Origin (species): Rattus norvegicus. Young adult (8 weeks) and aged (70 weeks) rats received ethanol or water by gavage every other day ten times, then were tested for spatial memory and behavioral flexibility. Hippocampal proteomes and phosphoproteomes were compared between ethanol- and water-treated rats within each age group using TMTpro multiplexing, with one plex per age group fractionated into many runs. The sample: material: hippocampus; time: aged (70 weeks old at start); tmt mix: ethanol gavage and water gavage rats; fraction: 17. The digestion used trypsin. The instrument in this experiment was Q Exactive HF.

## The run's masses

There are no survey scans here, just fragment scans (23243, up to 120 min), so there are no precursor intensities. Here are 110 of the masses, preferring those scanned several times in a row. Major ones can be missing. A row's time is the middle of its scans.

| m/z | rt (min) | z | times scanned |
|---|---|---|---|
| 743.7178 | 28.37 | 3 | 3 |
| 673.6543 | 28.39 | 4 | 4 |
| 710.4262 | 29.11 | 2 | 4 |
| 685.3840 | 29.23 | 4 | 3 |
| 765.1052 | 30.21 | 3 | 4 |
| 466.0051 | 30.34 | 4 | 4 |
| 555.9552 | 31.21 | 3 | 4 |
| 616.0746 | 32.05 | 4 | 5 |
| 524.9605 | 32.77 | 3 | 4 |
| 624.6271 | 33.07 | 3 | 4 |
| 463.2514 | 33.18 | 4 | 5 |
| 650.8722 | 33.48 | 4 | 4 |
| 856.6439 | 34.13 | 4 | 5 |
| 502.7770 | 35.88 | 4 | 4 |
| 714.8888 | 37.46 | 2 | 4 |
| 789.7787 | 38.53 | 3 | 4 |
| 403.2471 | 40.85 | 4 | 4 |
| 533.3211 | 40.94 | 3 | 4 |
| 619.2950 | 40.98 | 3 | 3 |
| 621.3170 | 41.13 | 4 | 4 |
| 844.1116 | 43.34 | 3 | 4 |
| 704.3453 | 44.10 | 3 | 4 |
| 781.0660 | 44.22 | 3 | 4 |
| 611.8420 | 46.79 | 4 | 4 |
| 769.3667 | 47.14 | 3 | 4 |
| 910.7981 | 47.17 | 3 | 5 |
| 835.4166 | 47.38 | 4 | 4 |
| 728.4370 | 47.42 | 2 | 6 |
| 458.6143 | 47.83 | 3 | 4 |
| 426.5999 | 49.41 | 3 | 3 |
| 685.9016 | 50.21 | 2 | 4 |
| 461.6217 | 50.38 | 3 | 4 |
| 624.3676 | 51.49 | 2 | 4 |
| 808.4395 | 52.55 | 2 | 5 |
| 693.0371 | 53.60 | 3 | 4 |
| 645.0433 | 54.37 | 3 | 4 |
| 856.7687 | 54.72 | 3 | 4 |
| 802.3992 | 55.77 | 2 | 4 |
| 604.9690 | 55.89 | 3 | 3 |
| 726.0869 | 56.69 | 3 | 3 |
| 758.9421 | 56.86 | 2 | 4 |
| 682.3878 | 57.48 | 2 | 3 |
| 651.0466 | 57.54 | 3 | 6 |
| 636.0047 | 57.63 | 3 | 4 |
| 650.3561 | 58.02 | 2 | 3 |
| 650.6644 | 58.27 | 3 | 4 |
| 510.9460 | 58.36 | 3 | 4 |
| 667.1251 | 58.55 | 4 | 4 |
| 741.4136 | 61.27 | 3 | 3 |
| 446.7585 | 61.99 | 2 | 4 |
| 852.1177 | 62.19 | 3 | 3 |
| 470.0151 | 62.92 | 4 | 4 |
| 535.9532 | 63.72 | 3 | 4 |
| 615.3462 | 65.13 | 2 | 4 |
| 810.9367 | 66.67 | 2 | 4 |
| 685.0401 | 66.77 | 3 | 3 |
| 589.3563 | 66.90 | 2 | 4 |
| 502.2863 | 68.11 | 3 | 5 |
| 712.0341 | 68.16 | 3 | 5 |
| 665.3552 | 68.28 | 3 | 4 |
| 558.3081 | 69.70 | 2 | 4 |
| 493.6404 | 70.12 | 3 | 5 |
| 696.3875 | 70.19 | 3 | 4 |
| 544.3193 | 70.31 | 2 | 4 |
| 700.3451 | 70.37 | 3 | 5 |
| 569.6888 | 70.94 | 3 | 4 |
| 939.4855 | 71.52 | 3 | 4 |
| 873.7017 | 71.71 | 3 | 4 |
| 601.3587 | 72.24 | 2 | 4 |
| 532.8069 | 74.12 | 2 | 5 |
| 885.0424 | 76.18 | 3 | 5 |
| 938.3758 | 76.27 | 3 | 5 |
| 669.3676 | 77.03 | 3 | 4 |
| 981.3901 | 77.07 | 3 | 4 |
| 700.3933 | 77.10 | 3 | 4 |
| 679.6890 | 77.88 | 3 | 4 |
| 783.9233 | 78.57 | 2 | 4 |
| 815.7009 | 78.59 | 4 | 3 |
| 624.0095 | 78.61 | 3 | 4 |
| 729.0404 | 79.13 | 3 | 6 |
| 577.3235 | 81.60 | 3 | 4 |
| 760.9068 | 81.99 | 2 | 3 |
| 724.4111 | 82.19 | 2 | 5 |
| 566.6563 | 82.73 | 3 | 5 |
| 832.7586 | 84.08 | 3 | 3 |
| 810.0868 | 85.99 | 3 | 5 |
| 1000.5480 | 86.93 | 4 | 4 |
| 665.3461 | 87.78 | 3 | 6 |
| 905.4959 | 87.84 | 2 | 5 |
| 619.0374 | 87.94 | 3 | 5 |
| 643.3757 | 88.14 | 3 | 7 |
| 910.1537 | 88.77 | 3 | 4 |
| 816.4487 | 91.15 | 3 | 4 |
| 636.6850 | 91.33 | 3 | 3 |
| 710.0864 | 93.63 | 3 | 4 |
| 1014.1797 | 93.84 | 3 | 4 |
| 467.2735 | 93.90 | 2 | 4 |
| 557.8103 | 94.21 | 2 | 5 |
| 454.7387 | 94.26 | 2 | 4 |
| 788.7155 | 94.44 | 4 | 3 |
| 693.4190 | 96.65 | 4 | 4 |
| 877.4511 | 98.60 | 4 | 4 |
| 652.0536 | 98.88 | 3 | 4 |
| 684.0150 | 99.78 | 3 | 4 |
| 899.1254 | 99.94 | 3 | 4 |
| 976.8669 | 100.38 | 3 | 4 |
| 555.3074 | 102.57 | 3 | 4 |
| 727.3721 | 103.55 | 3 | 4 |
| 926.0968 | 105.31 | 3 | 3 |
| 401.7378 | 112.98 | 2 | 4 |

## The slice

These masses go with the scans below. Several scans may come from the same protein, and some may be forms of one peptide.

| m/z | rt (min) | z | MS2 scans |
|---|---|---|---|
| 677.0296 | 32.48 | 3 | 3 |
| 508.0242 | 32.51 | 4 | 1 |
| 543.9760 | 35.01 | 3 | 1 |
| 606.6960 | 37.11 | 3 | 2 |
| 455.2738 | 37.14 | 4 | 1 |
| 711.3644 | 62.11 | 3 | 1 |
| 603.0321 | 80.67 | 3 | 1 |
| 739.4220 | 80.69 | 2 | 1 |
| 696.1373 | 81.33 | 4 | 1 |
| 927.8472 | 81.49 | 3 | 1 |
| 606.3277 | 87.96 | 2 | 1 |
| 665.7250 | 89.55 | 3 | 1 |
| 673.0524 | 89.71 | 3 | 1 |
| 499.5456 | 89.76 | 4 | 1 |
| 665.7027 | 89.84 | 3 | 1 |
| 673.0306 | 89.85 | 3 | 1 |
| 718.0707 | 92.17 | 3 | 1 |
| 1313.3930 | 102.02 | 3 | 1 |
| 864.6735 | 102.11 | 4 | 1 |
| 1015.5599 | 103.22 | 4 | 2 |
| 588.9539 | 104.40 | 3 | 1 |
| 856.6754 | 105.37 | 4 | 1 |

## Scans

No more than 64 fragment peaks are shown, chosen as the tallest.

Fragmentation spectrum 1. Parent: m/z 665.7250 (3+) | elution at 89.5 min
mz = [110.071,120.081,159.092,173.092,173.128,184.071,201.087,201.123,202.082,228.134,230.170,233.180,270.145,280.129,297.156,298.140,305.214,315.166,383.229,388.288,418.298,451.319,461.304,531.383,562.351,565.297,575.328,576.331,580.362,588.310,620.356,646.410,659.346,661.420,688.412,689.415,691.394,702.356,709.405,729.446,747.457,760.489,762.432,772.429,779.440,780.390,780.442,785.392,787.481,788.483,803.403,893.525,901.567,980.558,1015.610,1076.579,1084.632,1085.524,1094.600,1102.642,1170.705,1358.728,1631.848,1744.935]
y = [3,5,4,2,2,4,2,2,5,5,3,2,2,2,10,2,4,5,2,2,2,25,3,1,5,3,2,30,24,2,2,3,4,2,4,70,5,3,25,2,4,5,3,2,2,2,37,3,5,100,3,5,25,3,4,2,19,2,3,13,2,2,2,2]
Peak assignments:
y1 451.319
y2 580.362
y3 709.405
y4 780.442
y5 893.525
y6 980.558
y7 1094.600
b2 461.304
b3 576.331
b4 689.415
b5 788.483
b6 901.567
b7 1015.610
b8 1102.642
y2-H2O 562.351
y3-H2O 691.394
y4-H2O 762.432
b8-H2O 1084.632
a4 661.420
a5 760.489
internal-AE-CO 173.092
internal-SL-CO 173.128
internal-NS-H2O 184.071
internal-AE 201.087
internal-SL 201.123
internal-NS 202.082
internal-LN 228.134
internal-LNS-H2O 297.156
internal-LNS 315.166
cleaved tag 305.214
Candidate: (+304.21)-GVDLVLNSLAEEK(+304.21)
How sure: high
Protein: Fatty acid synthase (Fasn, P12785)

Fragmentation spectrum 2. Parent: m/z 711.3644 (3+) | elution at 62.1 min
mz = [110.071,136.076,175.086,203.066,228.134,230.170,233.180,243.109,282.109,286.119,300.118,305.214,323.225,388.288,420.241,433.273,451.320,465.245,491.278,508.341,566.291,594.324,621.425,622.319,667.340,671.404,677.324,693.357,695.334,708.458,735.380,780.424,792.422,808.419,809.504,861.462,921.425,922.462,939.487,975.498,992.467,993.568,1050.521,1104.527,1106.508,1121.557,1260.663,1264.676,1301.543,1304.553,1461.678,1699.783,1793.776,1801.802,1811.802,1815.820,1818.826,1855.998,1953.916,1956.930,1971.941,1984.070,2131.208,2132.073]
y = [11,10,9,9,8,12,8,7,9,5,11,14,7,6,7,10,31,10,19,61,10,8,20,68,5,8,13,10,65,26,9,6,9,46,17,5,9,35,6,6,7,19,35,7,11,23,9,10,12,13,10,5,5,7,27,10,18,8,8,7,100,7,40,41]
Peak assignments:
y1 451.320
y3 671.404
y4 808.419
b1 433.273
b5 861.462
b6 975.498
b10 1461.678
precursor 2132.073
immonium Y 136.076
cleaved tag 305.214
Candidate: (+304.21)-QGELENYVSDGYK(+304.21) and a sodium ion in place of a proton (+21.982 Da), position not fixed by the fragments
How sure: very low
Protein: BAR/IMD domain-containing adapter protein 2 (Baiap2, Q6GMN2), if the peptide is right

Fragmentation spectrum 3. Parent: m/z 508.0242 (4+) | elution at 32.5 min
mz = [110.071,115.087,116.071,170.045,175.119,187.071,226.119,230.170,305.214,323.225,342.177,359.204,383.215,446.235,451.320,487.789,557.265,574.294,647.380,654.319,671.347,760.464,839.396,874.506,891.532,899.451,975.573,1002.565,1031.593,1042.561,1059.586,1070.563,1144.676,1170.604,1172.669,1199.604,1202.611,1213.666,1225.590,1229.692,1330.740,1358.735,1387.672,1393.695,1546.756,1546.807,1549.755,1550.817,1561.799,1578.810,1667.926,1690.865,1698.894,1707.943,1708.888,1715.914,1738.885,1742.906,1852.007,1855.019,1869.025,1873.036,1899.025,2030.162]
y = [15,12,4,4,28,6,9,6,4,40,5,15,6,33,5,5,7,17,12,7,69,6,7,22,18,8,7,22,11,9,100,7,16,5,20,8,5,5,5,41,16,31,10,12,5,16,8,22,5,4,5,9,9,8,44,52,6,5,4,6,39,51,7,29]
Peak assignments:
y1 175.119
y3 359.204
y4 446.235
y5 574.294
y6 671.347
b3 647.380
b4 760.464
b5 874.506
b6 1002.565
b7 1059.586
b8 1172.669
b9 1229.692
b10 1358.735
y3-NH3 342.177
y5-NH3 557.265
y6-NH3 654.319
y8-H2O 839.396
b7-NH3 1042.561
a7 1031.593
a8 1144.676
a10 1330.740
internal-AD 187.071
internal-PQ 226.119
cleaved tag 305.214
Candidate: (+304.21)-RADLNQGIGEPQSPSR
How sure: high
Protein: EF-hand domain-containing protein D2 (Efhd2, Q4FZY0)

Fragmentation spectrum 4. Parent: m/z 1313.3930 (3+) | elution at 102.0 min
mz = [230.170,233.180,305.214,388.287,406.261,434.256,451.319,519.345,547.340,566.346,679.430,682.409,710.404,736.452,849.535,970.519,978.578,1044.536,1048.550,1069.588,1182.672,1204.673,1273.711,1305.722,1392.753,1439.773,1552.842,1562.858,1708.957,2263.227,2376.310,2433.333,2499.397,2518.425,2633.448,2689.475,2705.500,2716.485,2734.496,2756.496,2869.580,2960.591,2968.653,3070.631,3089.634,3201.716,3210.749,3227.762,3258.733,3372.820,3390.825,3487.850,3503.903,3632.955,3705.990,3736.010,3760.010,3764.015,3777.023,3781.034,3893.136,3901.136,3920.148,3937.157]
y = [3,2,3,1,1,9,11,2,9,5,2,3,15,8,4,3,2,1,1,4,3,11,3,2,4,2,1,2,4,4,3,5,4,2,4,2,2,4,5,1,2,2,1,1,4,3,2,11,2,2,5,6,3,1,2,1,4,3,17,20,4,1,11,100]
Peak assignments:
y1 451.319
y2 566.346
y3 679.430
y4 736.452
y5 849.535
y6 978.578
y8 1204.673
y9 1305.722
y10 1392.753
y12 1562.858
y20 2499.397
y22 2756.496
y23 2869.580
y24 2968.653
b1 434.256
b2 547.340
b3 710.404
b5 970.519
b6 1069.588
b7 1182.672
b9 1439.773
b11 1708.957
b16 2263.227
b17 2376.310
b18 2433.333
b19++ 1273.711
b20 2633.448
b21 2734.496
b23 2960.591
b24 3089.634
b27 3372.820
b28 3487.850
y26-H2O 3210.749
b21-H2O 2716.485
a1 406.261
a2 519.345
a3 682.409
cleaved tag 305.214
Candidate: (+304.21)-EIYPYVIQELRPTLNELGISTPEELGLDK(+304.21)
How sure: high
Protein: Cytochrome c oxidase subunit 5A, mitochondrial (Cox5a, P11240)

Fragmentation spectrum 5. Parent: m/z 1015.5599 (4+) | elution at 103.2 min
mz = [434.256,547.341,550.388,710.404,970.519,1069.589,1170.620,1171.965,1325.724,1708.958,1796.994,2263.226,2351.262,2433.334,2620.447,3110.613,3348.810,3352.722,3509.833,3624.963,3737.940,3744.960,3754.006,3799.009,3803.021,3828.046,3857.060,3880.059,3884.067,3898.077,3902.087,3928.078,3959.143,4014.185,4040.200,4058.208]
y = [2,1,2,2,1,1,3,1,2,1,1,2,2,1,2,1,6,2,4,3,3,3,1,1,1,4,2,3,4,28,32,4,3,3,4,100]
Peak assignments:
y2 550.388
y9 1325.724
y14 1796.994
y19 2351.262
y21 2620.447
b1 434.256
b2 547.341
b3 710.404
b5 970.519
b6 1069.589
b11 1708.958
b16 2263.226
b18 2433.334
b28 3509.833
Candidate: (+304.21)-EIYPYVIQELRPTLNELGISTPEELGLDK(+304.21)V + a sodium ion in place of a proton (+21.982 Da) (site open)
How sure: low
Protein: Cytochrome c oxidase subunit 5A, mitochondrial (Cox5a, P11240), if the peptide is right

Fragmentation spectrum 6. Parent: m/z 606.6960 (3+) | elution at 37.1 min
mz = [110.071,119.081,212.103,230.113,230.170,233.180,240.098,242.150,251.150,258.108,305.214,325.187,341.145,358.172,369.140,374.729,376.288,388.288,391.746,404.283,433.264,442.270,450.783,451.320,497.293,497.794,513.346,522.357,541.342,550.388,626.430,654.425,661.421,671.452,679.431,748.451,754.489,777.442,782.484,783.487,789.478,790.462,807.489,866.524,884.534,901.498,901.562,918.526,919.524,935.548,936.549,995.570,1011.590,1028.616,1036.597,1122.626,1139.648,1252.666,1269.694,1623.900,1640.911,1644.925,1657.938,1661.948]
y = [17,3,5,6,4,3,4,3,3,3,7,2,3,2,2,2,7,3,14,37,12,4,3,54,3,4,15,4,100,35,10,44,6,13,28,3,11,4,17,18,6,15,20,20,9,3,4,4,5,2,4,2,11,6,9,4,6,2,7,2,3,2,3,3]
Peak assignments:
y1 451.320
y2 550.388
y3 679.431
y4 807.489
y5 935.548
y6 1036.597
b1 404.283
b2 541.342
b3 654.425
b4 782.484
b4++ 391.746
b5++ 442.270
b6 1011.590
b7 1139.648
y3-H2O 661.421
y4-H2O 789.478
y4-NH3 790.462
y5-NH3 918.526
b5-H2O++ 433.264
b6-H2O++ 497.293
b7-NH3 1122.626
a1 376.288
a2 513.346
a3 626.430
a4 754.489
internal-QT-H2O 212.103
internal-QT 230.113
internal-QE-H2O 240.098
internal-LQ 242.150
internal-HL 251.150
internal-QE 258.108
internal-QTQ 358.172
immonium H 110.071
cleaved tag 305.214
Candidate: (+304.21)-VHLQTQQEVK(+304.21)
How sure: high
Protein: Mitochondrial dicarboxylate carrier (Slc25a10, O89035)

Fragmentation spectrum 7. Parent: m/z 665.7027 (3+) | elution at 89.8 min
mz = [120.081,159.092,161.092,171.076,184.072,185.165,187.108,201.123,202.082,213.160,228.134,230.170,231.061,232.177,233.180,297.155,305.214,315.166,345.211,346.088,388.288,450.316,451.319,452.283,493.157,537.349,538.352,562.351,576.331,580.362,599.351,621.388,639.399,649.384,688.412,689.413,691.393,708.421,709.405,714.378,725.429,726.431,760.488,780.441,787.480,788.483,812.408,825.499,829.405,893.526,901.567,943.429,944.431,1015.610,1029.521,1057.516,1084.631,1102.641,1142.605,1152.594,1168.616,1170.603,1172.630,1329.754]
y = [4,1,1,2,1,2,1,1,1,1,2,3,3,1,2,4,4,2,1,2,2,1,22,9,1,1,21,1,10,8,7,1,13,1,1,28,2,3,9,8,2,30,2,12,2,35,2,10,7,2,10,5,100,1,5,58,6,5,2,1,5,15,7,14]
Peak assignments:
y1 451.319
y2 538.352
y3 639.399
y4 726.431
y5 825.499
b1 452.283
b2 599.351
b3 714.378
b4 829.405
b5 944.431
b6 1057.516
b7 1170.603
y3-H2O 621.388
y4-H2O 708.421
y4-NH3 709.405
b7-H2O 1152.594
a6 1029.521
a7 1142.605
internal-LV-CO 185.165
internal-VS 187.108
internal-LV 213.160
internal-DD 231.061
internal-DDD 346.088
internal-FDDD 493.157
immonium F 120.081
cleaved tag 305.214
Candidate: (+304.21)-FFDDDLLVSTSK(+304.21)
How sure: high
Protein: Retinal rod rhodopsin-sensitive cGMP 3',5'-cyclic phosphodiesterase subunit delta (Pde6d, A6JWI9)
Likely co-fragmented peptide: (+304.21)-GVDLVLNSLAEEK(+304.21)/3 at m/z 665.73, with b3 576.331, y2 580.362, b4 689.413, y4 780.441, b5 788.483, y5 893.526, b6 901.567, b7 1015.610, b8 1102.641

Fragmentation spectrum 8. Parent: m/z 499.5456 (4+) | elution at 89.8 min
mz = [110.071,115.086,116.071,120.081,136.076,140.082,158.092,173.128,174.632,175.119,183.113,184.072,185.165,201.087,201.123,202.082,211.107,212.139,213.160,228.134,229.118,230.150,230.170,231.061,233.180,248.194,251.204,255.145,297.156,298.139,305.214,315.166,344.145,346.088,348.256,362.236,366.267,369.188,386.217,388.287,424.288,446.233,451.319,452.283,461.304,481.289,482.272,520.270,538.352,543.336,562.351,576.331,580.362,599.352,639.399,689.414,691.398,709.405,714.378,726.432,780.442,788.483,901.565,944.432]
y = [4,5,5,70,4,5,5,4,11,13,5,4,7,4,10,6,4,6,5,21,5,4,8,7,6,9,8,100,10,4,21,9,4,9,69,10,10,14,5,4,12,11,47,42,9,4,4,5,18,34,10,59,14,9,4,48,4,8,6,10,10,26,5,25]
Same neutral mass as scan 1, at another charge and at about the same time. Recurring here: that scan's b3, b4, b5, b6, y1, y2, y3 and y4.
Peak assignments:
y1 451.319
y2 580.362
y3 709.405
y4 780.442
b1 362.236
b2 461.304
b3 576.331
b4 689.414
b5 788.483
b6 901.565
y2-H2O 562.351
y3-H2O 691.398
y6-NH3++ 482.272
internal-LNS-H2O 297.156
internal-LNS 315.166
cleaved tag 305.214
Candidate: (+304.21)-GVDLVLNSLAEEK(+304.21)
How sure: high
Protein: Fatty acid synthase (Fasn, P12785)

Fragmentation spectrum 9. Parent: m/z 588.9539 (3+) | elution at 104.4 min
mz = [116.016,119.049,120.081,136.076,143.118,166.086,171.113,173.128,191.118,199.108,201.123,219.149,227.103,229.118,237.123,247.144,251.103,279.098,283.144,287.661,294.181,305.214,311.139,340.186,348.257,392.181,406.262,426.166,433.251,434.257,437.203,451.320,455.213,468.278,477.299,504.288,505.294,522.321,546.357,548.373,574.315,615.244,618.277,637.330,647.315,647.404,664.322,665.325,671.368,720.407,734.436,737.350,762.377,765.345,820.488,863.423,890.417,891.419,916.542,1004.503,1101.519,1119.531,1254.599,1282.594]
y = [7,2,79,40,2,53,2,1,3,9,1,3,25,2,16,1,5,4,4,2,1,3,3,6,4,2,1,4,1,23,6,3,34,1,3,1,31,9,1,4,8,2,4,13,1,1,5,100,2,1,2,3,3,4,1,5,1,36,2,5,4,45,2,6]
Peak assignments:
y1 166.086
y2 237.123
b1 434.257
b2 505.294
b3 665.325
b4 762.377
b5 891.419
b6 1004.503
b7 1119.531
b8 1282.594
b3-H2O 647.315
b7-H2O 1101.519
a1 406.262
a2 477.299
a3 637.330
a5 863.423
a8 1254.599
internal-VA-CO 143.118
internal-VA 171.113
internal-PE-CO 199.108
internal-LD-CO 201.123
internal-FV-CO 219.149
internal-PE 227.103
internal-LD 229.118
internal-FV 247.144
internal-DY-CO 251.103
internal-DY 279.098
internal-YF-CO 283.144
internal-YF 311.139
internal-PEL 340.186
internal-LDY 392.181
internal-DYF 426.166
internal-PELD 455.213
internal-PELDY 618.277
internal-PELDYF 765.345
immonium F 120.081
immonium Y 136.076
cleaved tag 305.214
Candidate: (+304.21)-EAC(+57.02)PELDYFVAF
How sure: high
Protein: Fatty acid synthase (Fasn, P12785)

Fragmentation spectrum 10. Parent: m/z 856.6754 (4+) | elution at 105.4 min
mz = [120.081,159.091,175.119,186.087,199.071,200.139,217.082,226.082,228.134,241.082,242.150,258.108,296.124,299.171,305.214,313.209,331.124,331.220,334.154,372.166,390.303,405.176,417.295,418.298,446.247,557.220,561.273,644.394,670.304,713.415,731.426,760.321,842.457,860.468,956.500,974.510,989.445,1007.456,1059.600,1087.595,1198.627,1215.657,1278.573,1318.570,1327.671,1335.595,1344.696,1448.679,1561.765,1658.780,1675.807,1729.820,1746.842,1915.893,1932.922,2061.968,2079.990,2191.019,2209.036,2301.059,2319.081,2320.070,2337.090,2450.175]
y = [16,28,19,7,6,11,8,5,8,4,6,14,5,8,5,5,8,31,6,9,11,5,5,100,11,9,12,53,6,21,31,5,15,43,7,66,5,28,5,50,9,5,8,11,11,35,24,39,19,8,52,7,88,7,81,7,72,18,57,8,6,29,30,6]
Peak assignments:
y1 175.119
y2 331.220
y3 446.247
y4 561.273
y8 1007.456
y11 1278.573
y12 1335.595
y13 1448.679
y14 1561.765
y15 1675.807
y16 1746.842
y17 1932.922
y18 2079.990
y19 2209.036
y20 2337.090
y21 2450.175
b1 418.298
b3 644.394
b4 731.426
b5 860.468
b6 974.510
b7 1087.595
b8 1215.657
b9 1344.696
y2-H2O 313.209
y6-NH3 760.321
y8-H2O 989.445
y12-NH3 1318.570
y15-NH3 1658.780
y16-NH3 1729.820
y17-NH3 1915.893
y18-H2O 2061.968
y19-H2O 2191.019
y20-H2O 2319.081
y20-NH3 2320.070
b4-H2O 713.415
b5-H2O 842.457
b6-H2O 956.500
b8-NH3 1198.627
b9-NH3 1327.671
a1 390.303
a7 1059.600
internal-AN 186.087
internal-ES-H2O 199.071
internal-NL-CO 200.139
internal-ES 217.082
internal-NL 228.134
internal-LQ 242.150
internal-QE 258.108
internal-ANL 299.171
internal-SEN 331.124
internal-FW 334.154
internal-WAN 372.166
internal-QEF 405.176
internal-PESEN 557.220
internal-PESENL 670.304
immonium F 120.081
immonium W 159.091
cleaved tag 305.214
Candidate: (+304.21)-LPESENLQEFWANLIGGVDMVTDDDRR
How sure: high
Protein: Fatty acid synthase (Fasn, P12785)

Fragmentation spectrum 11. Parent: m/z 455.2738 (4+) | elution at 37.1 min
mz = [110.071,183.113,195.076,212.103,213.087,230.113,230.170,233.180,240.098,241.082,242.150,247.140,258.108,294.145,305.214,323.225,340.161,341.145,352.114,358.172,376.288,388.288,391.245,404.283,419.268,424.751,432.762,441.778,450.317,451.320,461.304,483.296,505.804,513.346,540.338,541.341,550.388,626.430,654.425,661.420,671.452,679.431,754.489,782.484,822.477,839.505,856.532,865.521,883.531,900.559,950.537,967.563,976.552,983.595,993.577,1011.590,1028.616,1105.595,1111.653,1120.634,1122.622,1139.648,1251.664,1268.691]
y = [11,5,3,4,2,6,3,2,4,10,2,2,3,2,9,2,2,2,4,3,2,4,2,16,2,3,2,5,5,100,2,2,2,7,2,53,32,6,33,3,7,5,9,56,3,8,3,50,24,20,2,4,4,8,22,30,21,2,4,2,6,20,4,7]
The same neutral mass as scan 6, at another charge and at about the same time. Shared peaks include scan 6's b2, b3, b4, b6, b7, y1, y2 and y3.
Peak assignments:
y1 451.320
y2 550.388
y3 679.431
b1 404.283
b2 541.341
b3 654.425
b4 782.484
b5 883.531
b6 1011.590
b7 1139.648
b8 1268.691
y3-H2O 661.420
b5-H2O 865.521
b6-H2O 993.577
b7-NH3 1122.622
b8-NH3 1251.664
a1 376.288
a2 513.346
a3 626.430
a4 754.489
a6 983.595
a7 1111.653
internal-QT-H2O 212.103
internal-QT 230.113
internal-QE-H2O 240.098
internal-LQ 242.150
internal-QE 258.108
internal-QTQ-H2O 340.161
internal-QTQ 358.172
immonium H 110.071
cleaved tag 305.214
Candidate: (+304.21)-VHLQTQQEVK(+304.21)
How sure: high
Protein: Mitochondrial dicarboxylate carrier (Slc25a10, O89035)

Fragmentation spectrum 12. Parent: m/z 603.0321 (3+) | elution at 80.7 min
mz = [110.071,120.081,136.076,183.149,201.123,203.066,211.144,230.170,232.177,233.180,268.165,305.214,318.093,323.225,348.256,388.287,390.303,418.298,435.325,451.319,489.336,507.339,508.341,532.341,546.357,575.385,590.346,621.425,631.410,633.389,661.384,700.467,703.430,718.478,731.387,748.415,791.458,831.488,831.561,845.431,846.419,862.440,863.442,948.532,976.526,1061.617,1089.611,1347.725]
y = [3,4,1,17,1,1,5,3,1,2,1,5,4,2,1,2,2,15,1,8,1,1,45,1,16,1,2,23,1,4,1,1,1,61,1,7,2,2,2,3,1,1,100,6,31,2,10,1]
Peak assignments:
y1 451.319
y2 508.341
y3 621.425
y4 718.478
y5 831.561
b1 418.298
b2 546.357
b3 633.389
b4 748.415
b5 863.442
b6 976.526
b7 1089.611
y4-H2O 700.467
b4-NH3 731.387
b5-H2O 845.431
b5-NH3 846.419
a1 390.303
a6 948.532
a7 1061.617
internal-LP-CO 183.149
internal-SD 203.066
internal-LP 211.144
internal-PLG 268.165
internal-SDD 318.093
cleaved tag 305.214
Candidate: (+304.21)-LQSDDILPLGK(+304.21)
How sure: high
Protein: ATP-dependent RNA helicase DHX30 (Dhx30, Q5BJS0)

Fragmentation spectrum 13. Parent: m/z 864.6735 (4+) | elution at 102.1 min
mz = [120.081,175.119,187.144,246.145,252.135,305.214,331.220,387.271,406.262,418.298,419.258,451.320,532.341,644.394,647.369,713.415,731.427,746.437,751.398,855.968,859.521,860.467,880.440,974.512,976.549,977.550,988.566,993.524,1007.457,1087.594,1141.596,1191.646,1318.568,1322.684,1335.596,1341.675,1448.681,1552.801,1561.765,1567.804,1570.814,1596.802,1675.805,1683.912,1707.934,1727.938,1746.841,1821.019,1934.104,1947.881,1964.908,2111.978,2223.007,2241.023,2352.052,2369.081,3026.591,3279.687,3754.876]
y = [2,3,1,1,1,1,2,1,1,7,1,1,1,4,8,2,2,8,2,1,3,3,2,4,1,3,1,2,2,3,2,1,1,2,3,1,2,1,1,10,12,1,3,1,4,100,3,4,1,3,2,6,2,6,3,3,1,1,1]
Against scan 10, this peptide measures about 31.99 Da heavier. Recurring here: that scan's y1, y2, y8, y12, y13, y14, y15 and y16. Moved by the same mass: scan 10's y17 to 1964.908, y18 to 2111.978, y19 to 2241.023, y20 to 2369.081.
Peak assignments:
y1 175.119
y2 331.220
y8 1007.457
y12 1335.596
y13 1448.681
y14 1561.765
y15 1675.805
y16 1746.841
y17 1964.908
y18 2111.978
y19 2241.023
y20 2369.081
b1 418.298
b3 644.394
b4 731.427
b5 860.467
b6 974.512
b7 1087.594
y12-NH3 1318.568
y17-NH3 1947.881
y19-H2O 2223.007
y20-NH3 2352.052
b4-H2O 713.415
immonium F 120.081
cleaved tag 305.214
Candidate: (+304.21)-LPESENLQEFW(+31.99)ANLIGGVDMVTDDDRR
How sure: fairly high
Protein: Fatty acid synthase (Fasn, P12785)

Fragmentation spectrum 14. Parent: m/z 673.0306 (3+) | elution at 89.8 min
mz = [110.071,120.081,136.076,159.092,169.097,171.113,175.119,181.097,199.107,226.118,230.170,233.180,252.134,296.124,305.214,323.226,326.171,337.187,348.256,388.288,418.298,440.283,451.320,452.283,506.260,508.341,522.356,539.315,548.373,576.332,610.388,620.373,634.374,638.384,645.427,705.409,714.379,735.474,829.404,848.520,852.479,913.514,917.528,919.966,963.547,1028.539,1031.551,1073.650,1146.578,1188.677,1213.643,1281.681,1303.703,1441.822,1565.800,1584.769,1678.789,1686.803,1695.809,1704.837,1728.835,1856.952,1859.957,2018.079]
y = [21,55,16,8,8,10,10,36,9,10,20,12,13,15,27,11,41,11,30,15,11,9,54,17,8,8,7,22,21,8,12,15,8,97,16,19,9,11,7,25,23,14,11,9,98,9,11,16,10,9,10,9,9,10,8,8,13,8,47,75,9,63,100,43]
Peak assignments: no assignments
Candidate: no reliable match

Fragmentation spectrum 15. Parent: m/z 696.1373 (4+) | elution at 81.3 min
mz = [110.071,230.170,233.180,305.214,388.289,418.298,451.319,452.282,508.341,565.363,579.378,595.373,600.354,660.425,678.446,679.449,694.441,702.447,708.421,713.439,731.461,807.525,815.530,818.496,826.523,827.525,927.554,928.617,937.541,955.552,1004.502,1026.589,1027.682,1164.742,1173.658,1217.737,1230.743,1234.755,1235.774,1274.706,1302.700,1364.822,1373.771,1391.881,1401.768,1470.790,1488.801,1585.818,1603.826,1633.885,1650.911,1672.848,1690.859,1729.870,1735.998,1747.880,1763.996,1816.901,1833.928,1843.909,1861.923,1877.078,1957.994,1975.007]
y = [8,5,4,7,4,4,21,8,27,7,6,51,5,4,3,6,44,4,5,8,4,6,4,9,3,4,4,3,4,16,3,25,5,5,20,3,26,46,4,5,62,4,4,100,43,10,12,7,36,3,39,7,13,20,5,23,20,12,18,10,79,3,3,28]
Peak assignments:
y1 451.319
y2 508.341
y3 595.373
y4 694.441
y5 807.525
b1 418.298
b3 660.425
b4 731.461
b5 818.496
b6 955.552
b7 1026.589
b8 1173.658
b9 1302.700
b10 1401.768
b11 1488.801
b12 1603.826
b13 1690.859
b14 1747.880
b15 1861.923
b16 1975.007
b6-H2O 937.541
b11-H2O 1470.790
b12-H2O 1585.818
b13-H2O 1672.848
b14-H2O 1729.870
b15-H2O 1843.909
b16-NH3 1957.994
a6 927.554
a9 1274.706
a10 1373.771
a15 1833.928
immonium H 110.071
cleaved tag 305.214
Candidate: (+304.21)-LLEASHAFEVSDSGNLIVSGK(+304.21)
How sure: high
Protein: Fatty acid synthase (Fasn, P12785)
Likely co-fragmented peptide: (+304.21)-GLGAVILVHAENGDLIAQEQK(+304.21)/4 at m/z 696.65, with y2 579.378, b5 702.447, y3 708.421, b6 815.530, b7 928.617, b8 1027.682, b9 1164.742, b10 1235.774, b11 1364.822, b14 1650.911, b15 1763.996, b16 1877.078

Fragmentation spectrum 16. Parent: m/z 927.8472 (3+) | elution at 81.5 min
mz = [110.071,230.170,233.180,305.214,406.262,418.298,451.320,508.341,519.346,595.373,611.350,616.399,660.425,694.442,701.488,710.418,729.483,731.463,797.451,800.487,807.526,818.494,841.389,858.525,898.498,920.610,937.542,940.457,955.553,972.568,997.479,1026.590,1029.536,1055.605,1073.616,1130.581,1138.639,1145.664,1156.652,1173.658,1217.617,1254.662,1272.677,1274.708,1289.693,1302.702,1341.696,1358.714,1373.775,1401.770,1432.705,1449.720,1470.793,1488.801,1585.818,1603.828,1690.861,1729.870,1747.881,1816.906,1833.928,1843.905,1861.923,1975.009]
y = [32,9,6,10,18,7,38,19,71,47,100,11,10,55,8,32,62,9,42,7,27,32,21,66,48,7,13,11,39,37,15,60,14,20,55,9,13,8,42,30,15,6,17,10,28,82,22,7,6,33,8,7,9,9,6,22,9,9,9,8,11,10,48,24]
Same neutral mass as scan 15, at another charge and at about the same time. Recurring here: that scan's b14, b15, b16, y1, y2, y3, y4 and y5.
Peak assignments:
y1 451.320
y2 508.341
y3 595.373
y4 694.442
y5 807.526
y6 920.610
b1 418.298
b3 660.425
b4 731.463
b5 818.494
b6 955.553
b7 1026.590
b8 1173.658
b9 1302.702
b10 1401.770
b11 1488.801
b12 1603.828
b13 1690.861
b14 1747.881
b15 1861.923
b16 1975.009
b5-H2O 800.487
b6-H2O 937.542
b11-H2O 1470.793
b12-H2O 1585.818
b14-H2O 1729.870
b15-H2O 1843.905
a8 1145.664
a9 1274.708
a10 1373.775
a15 1833.928
immonium H 110.071
cleaved tag 305.214
Candidate: (+304.21)-LLEASHAFEVSDSGNLIVSGK(+304.21)
How sure: high
Protein: Fatty acid synthase (Fasn, P12785)

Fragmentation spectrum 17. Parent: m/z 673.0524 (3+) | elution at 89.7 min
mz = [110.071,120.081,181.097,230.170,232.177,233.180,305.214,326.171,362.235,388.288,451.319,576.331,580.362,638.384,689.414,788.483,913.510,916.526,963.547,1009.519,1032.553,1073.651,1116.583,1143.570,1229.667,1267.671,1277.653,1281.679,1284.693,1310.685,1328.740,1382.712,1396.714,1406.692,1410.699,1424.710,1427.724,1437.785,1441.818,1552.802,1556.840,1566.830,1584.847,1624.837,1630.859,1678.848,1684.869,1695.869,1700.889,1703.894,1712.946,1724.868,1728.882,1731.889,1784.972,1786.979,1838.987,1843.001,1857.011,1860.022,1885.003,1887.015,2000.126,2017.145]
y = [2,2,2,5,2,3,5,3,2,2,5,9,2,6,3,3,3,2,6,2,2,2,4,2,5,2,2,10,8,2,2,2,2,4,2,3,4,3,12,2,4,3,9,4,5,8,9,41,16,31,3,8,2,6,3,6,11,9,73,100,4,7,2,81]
Peak assignments:
y1 451.319
y2 580.362
y7 1116.583
y8 1229.667
y9 1328.740
y10 1441.818
y11 1556.840
b1 362.235
b3 576.331
b4 689.414
b5 788.483
b11 1437.785
b12 1566.830
precursor 2017.145
cleaved tag 305.214
Candidate: (+304.21)-GVDLVLNSLAEEK(+304.21) plus a sodium ion in place of a proton (+21.982 Da), site not determined
How sure: low
Protein: Fatty acid synthase (Fasn, P12785), if the peptide is right

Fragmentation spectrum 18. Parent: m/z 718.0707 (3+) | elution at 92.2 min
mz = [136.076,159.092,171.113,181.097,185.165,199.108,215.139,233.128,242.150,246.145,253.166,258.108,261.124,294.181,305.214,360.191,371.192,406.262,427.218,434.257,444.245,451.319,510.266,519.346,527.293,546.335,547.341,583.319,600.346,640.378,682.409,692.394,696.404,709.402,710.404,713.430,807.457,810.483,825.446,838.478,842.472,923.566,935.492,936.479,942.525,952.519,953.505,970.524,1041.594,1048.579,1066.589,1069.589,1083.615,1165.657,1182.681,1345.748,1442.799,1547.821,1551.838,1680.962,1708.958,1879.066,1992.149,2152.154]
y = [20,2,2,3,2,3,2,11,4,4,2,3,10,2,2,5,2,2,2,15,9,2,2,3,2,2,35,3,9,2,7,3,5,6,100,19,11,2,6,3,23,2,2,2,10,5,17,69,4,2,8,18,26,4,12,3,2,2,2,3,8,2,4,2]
Relative to scan 4, the neutral mass is about 1785.97 Da lighter. The peaks in common include that scan's b1, b2, b3, b5, b6, b7 and b11. Shifted by that mass: scan 4's y20 to 713.430 (y6 here), y23 to 1083.615 (y9 here).
Peak assignments:
y2 246.145
y4 444.245
y5 600.346
y6 713.430
y7 842.472
y9 1083.615
y11 1345.748
y12 1442.799
b1 434.257
b2 547.341
b3 710.404
b4 807.457
b5 970.524
b6 1069.589
b7 1182.681
b11 1708.958
y4-NH3 427.218
y5-NH3 583.319
y6-NH3 696.404
y7-NH3 825.446
y8-NH3 953.505
y9-NH3 1066.589
y10-NH3 1165.657
b3-H2O 692.394
a1 406.262
a2 519.346
a3 682.409
a5 942.525
a6 1041.594
a11 1680.962
internal-PT-CO 171.113
internal-PT-H2O 181.097
internal-PT 199.108
internal-TL 215.139
internal-YP-CO 233.128
internal-IQ 242.150
internal-QE 258.108
internal-YP 261.124
internal-PYV 360.191
internal-IQE 371.192
internal-QELR 527.293
immonium Y 136.076
cleaved tag 305.214
Candidate: (+304.21)-EIYPYVIQELRPTLN
How sure: high
Protein: Cytochrome c oxidase subunit 5A, mitochondrial (Cox5a, P11240)

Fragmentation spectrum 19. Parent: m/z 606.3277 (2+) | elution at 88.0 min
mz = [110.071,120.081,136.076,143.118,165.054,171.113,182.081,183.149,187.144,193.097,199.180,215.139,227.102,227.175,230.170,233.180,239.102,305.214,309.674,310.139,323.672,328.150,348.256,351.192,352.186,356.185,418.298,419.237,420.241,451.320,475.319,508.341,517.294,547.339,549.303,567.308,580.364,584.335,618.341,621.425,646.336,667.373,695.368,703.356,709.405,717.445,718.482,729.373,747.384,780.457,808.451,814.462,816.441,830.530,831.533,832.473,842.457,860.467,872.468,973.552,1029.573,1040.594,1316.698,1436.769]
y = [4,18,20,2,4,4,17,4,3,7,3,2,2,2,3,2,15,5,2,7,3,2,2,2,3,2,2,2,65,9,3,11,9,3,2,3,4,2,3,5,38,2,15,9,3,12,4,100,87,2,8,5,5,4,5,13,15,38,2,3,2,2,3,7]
Peak assignments:
y1 182.081
y2 239.102
y3 352.186
b1 420.241
b2 517.294
b3 646.336
b4 747.384
b5 860.467
b6 973.552
b4-H2O 729.373
b5-H2O 842.457
a3 618.341
a5 832.473
internal-LG-CO 143.118
internal-LG 171.113
internal-TL-CO 187.144
internal-LL-CO 199.180
internal-TL 215.139
internal-PE 227.102
internal-LL 227.175
internal-PET-H2O 310.139
internal-PET 328.150
immonium Y 136.076
cleaved tag 305.214
Candidate: (+304.21)-DPETLLGY
How sure: high
Protein: Fatty acid synthase (Fasn, P12785)

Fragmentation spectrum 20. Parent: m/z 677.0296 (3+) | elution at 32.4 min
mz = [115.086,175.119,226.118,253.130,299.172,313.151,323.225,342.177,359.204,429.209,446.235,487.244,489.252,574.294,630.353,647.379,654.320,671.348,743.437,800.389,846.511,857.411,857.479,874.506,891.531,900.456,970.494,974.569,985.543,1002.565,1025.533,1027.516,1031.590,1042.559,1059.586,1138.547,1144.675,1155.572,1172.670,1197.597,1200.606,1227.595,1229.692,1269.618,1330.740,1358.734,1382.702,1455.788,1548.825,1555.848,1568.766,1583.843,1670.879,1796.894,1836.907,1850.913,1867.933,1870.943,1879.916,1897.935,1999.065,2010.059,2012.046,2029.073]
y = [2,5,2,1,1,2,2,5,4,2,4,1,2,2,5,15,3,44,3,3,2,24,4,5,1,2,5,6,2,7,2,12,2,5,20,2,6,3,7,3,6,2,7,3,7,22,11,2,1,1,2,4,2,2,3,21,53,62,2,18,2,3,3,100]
Same neutral mass as scan 3, at another charge and at about the same time. The peaks in common include scan 3's b8, b9, b10, y1, y3, y4, y5 and y6.
Peak assignments:
y1 175.119
y3 359.204
y4 446.235
y5 574.294
y6 671.348
y7 800.389
y8 857.411
y8++ 429.209
y9 970.494
y10 1027.516
y11 1155.572
y12 1269.618
y13 1382.702
y15 1568.766
b3 647.379
b5 874.506
b6 1002.565
b7 1059.586
b8 1172.670
b9 1229.692
b10 1358.734
b11 1455.788
b12 1583.843
b13 1670.879
y3-NH3 342.177
y6-NH3 654.320
y11-NH3 1138.547
b3-NH3 630.353
b4-NH3 743.437
b5-NH3 857.479
b6-NH3 985.543
b7-NH3 1042.559
a5 846.511
a6 974.569
a7 1031.590
a8 1144.675
a10 1330.740
a12 1555.848
precursor 2029.073
internal-PQ 226.118
internal-QGI 299.172
internal-PQS 313.151
Candidate: (+304.21)-RADLNQGIGEPQSPSR
How sure: high
Protein: EF-hand domain-containing protein D2 (Efhd2, Q4FZY0)

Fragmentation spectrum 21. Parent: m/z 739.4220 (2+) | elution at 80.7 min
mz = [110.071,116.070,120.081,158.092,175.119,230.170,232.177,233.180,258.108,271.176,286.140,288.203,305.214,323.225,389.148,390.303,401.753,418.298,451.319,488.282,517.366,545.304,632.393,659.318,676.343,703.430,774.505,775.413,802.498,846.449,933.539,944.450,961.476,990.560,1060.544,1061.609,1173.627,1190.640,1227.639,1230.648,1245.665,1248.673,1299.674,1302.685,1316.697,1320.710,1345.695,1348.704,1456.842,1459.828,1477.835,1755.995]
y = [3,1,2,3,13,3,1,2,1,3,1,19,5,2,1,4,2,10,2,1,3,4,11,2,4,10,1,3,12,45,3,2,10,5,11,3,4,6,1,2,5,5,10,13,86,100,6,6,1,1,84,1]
Peak assignments:
y1 175.119
y2 288.203
y4 488.282
y5 545.304
y6 676.343
y7 775.413
y8 846.449
y9 961.476
y10 1060.544
b1 418.298
b2 517.366
b3 632.393
b4 703.430
b5 802.498
b6 933.539
b7 990.560
b9 1190.640
y1-NH3 158.092
y2-NH3 271.176
y6-NH3 659.318
y9-NH3 944.450
a1 390.303
a5 774.505
precursor 1477.835
internal-GAE 258.108
internal-VDA 286.140
internal-MGAE 389.148
cleaved tag 305.214
Candidate: (+304.21)-LVDAVMGAEIR
How sure: high
Protein: Protein deacetylase HDAC6 (Hdac6, A0A8I6GM68)

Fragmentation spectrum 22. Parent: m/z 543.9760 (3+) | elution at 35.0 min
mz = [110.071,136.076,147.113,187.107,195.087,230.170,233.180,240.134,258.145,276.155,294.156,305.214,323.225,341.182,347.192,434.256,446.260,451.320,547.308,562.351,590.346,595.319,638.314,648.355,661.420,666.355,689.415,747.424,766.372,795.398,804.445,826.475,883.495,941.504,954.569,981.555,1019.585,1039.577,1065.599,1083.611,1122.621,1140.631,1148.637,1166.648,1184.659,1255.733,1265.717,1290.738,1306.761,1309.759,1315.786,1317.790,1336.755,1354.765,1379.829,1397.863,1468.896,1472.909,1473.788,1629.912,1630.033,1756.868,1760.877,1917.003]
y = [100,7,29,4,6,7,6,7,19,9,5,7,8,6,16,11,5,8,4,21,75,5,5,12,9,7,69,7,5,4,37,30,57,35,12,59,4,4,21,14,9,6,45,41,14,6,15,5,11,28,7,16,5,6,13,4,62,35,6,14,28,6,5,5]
Peak assignments: no assignments
Candidate: no peptide assigned

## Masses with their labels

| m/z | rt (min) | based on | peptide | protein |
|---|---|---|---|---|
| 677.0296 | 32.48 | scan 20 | (+304.21)-RADLNQGIGEPQSPSR | Efhd2 |
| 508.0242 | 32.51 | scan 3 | (+304.21)-RADLNQGIGEPQSPSR | Efhd2 |
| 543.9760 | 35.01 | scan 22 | unassigned | - |
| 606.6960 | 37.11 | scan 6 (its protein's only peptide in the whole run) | (+304.21)-VHLQTQQEVK(+304.21) | Slc25a10 (rests on one peptide) |
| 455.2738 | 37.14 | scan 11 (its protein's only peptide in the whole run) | (+304.21)-VHLQTQQEVK(+304.21) | Slc25a10 (rests on one peptide) |
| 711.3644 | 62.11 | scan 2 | (+304.21)-QGELENYVSDGYK(+304.21) with a sodium ion in place of a proton (+21.982 Da) (unlocalised) (only a guess) | Baiap2, if the peptide is right |
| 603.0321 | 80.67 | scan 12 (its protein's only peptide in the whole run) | (+304.21)-LQSDDILPLGK(+304.21) | Dhx30 (rests on one peptide) |
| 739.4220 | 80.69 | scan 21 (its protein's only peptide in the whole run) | (+304.21)-LVDAVMGAEIR | Hdac6 (rests on one peptide) |
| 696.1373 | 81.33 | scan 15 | (+304.21)-LLEASHAFEVSDSGNLIVSGK(+304.21) | Fasn |
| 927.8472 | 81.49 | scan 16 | (+304.21)-LLEASHAFEVSDSGNLIVSGK(+304.21) | Fasn |
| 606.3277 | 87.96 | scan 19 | (+304.21)-DPETLLGY | Fasn |
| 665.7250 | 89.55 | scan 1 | (+304.21)-GVDLVLNSLAEEK(+304.21) | Fasn |
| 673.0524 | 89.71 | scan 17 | (+304.21)-GVDLVLNSLAEEK(+304.21) and a sodium ion in place of a proton (+21.982 Da), position not fixed by the fragments (only a guess) | Fasn, if the peptide is right |
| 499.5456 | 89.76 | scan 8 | (+304.21)-GVDLVLNSLAEEK(+304.21) | Fasn |
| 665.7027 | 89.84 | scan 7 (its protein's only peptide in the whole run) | (+304.21)-FFDDDLLVSTSK(+304.21) | Pde6d (rests on one peptide) |
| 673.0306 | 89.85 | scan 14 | unassigned | - |
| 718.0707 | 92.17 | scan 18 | (+304.21)-EIYPYVIQELRPTLN | Cox5a |
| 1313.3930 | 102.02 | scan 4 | (+304.21)-EIYPYVIQELRPTLNELGISTPEELGLDK(+304.21) | Cox5a |
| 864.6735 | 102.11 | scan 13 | (+304.21)-LPESENLQEFW(+31.99)ANLIGGVDMVTDDDRR | Fasn |
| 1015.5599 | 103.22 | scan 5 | (+304.21)-EIYPYVIQELRPTLNELGISTPEELGLDK(+304.21)V plus a sodium ion in place of a proton (+21.982 Da), site not determined (only a guess) | Cox5a, if the peptide is right |
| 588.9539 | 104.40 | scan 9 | (+304.21)-EAC(+57.02)PELDYFVAF | Fasn |
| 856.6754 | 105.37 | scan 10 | (+304.21)-LPESENLQEFWANLIGGVDMVTDDDRR | Fasn |

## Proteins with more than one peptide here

- Scans 1, 8, 9, 10, 13, 15, 16 and 19: 5 peptides of Fatty acid synthase (Fasn, P12785). These scans cover residues 13-39, 123-130, 937-957, 1734-1746 and 2002-2013 of its 2505 residues. Scan 17 may belong here too.
- Scans 4 and 18: 2 peptides of Cytochrome c oxidase subunit 5A, mitochondrial (Cox5a, P11240). These scans cover residues 117-145 of its 146 residues. Scan 5 may belong here too.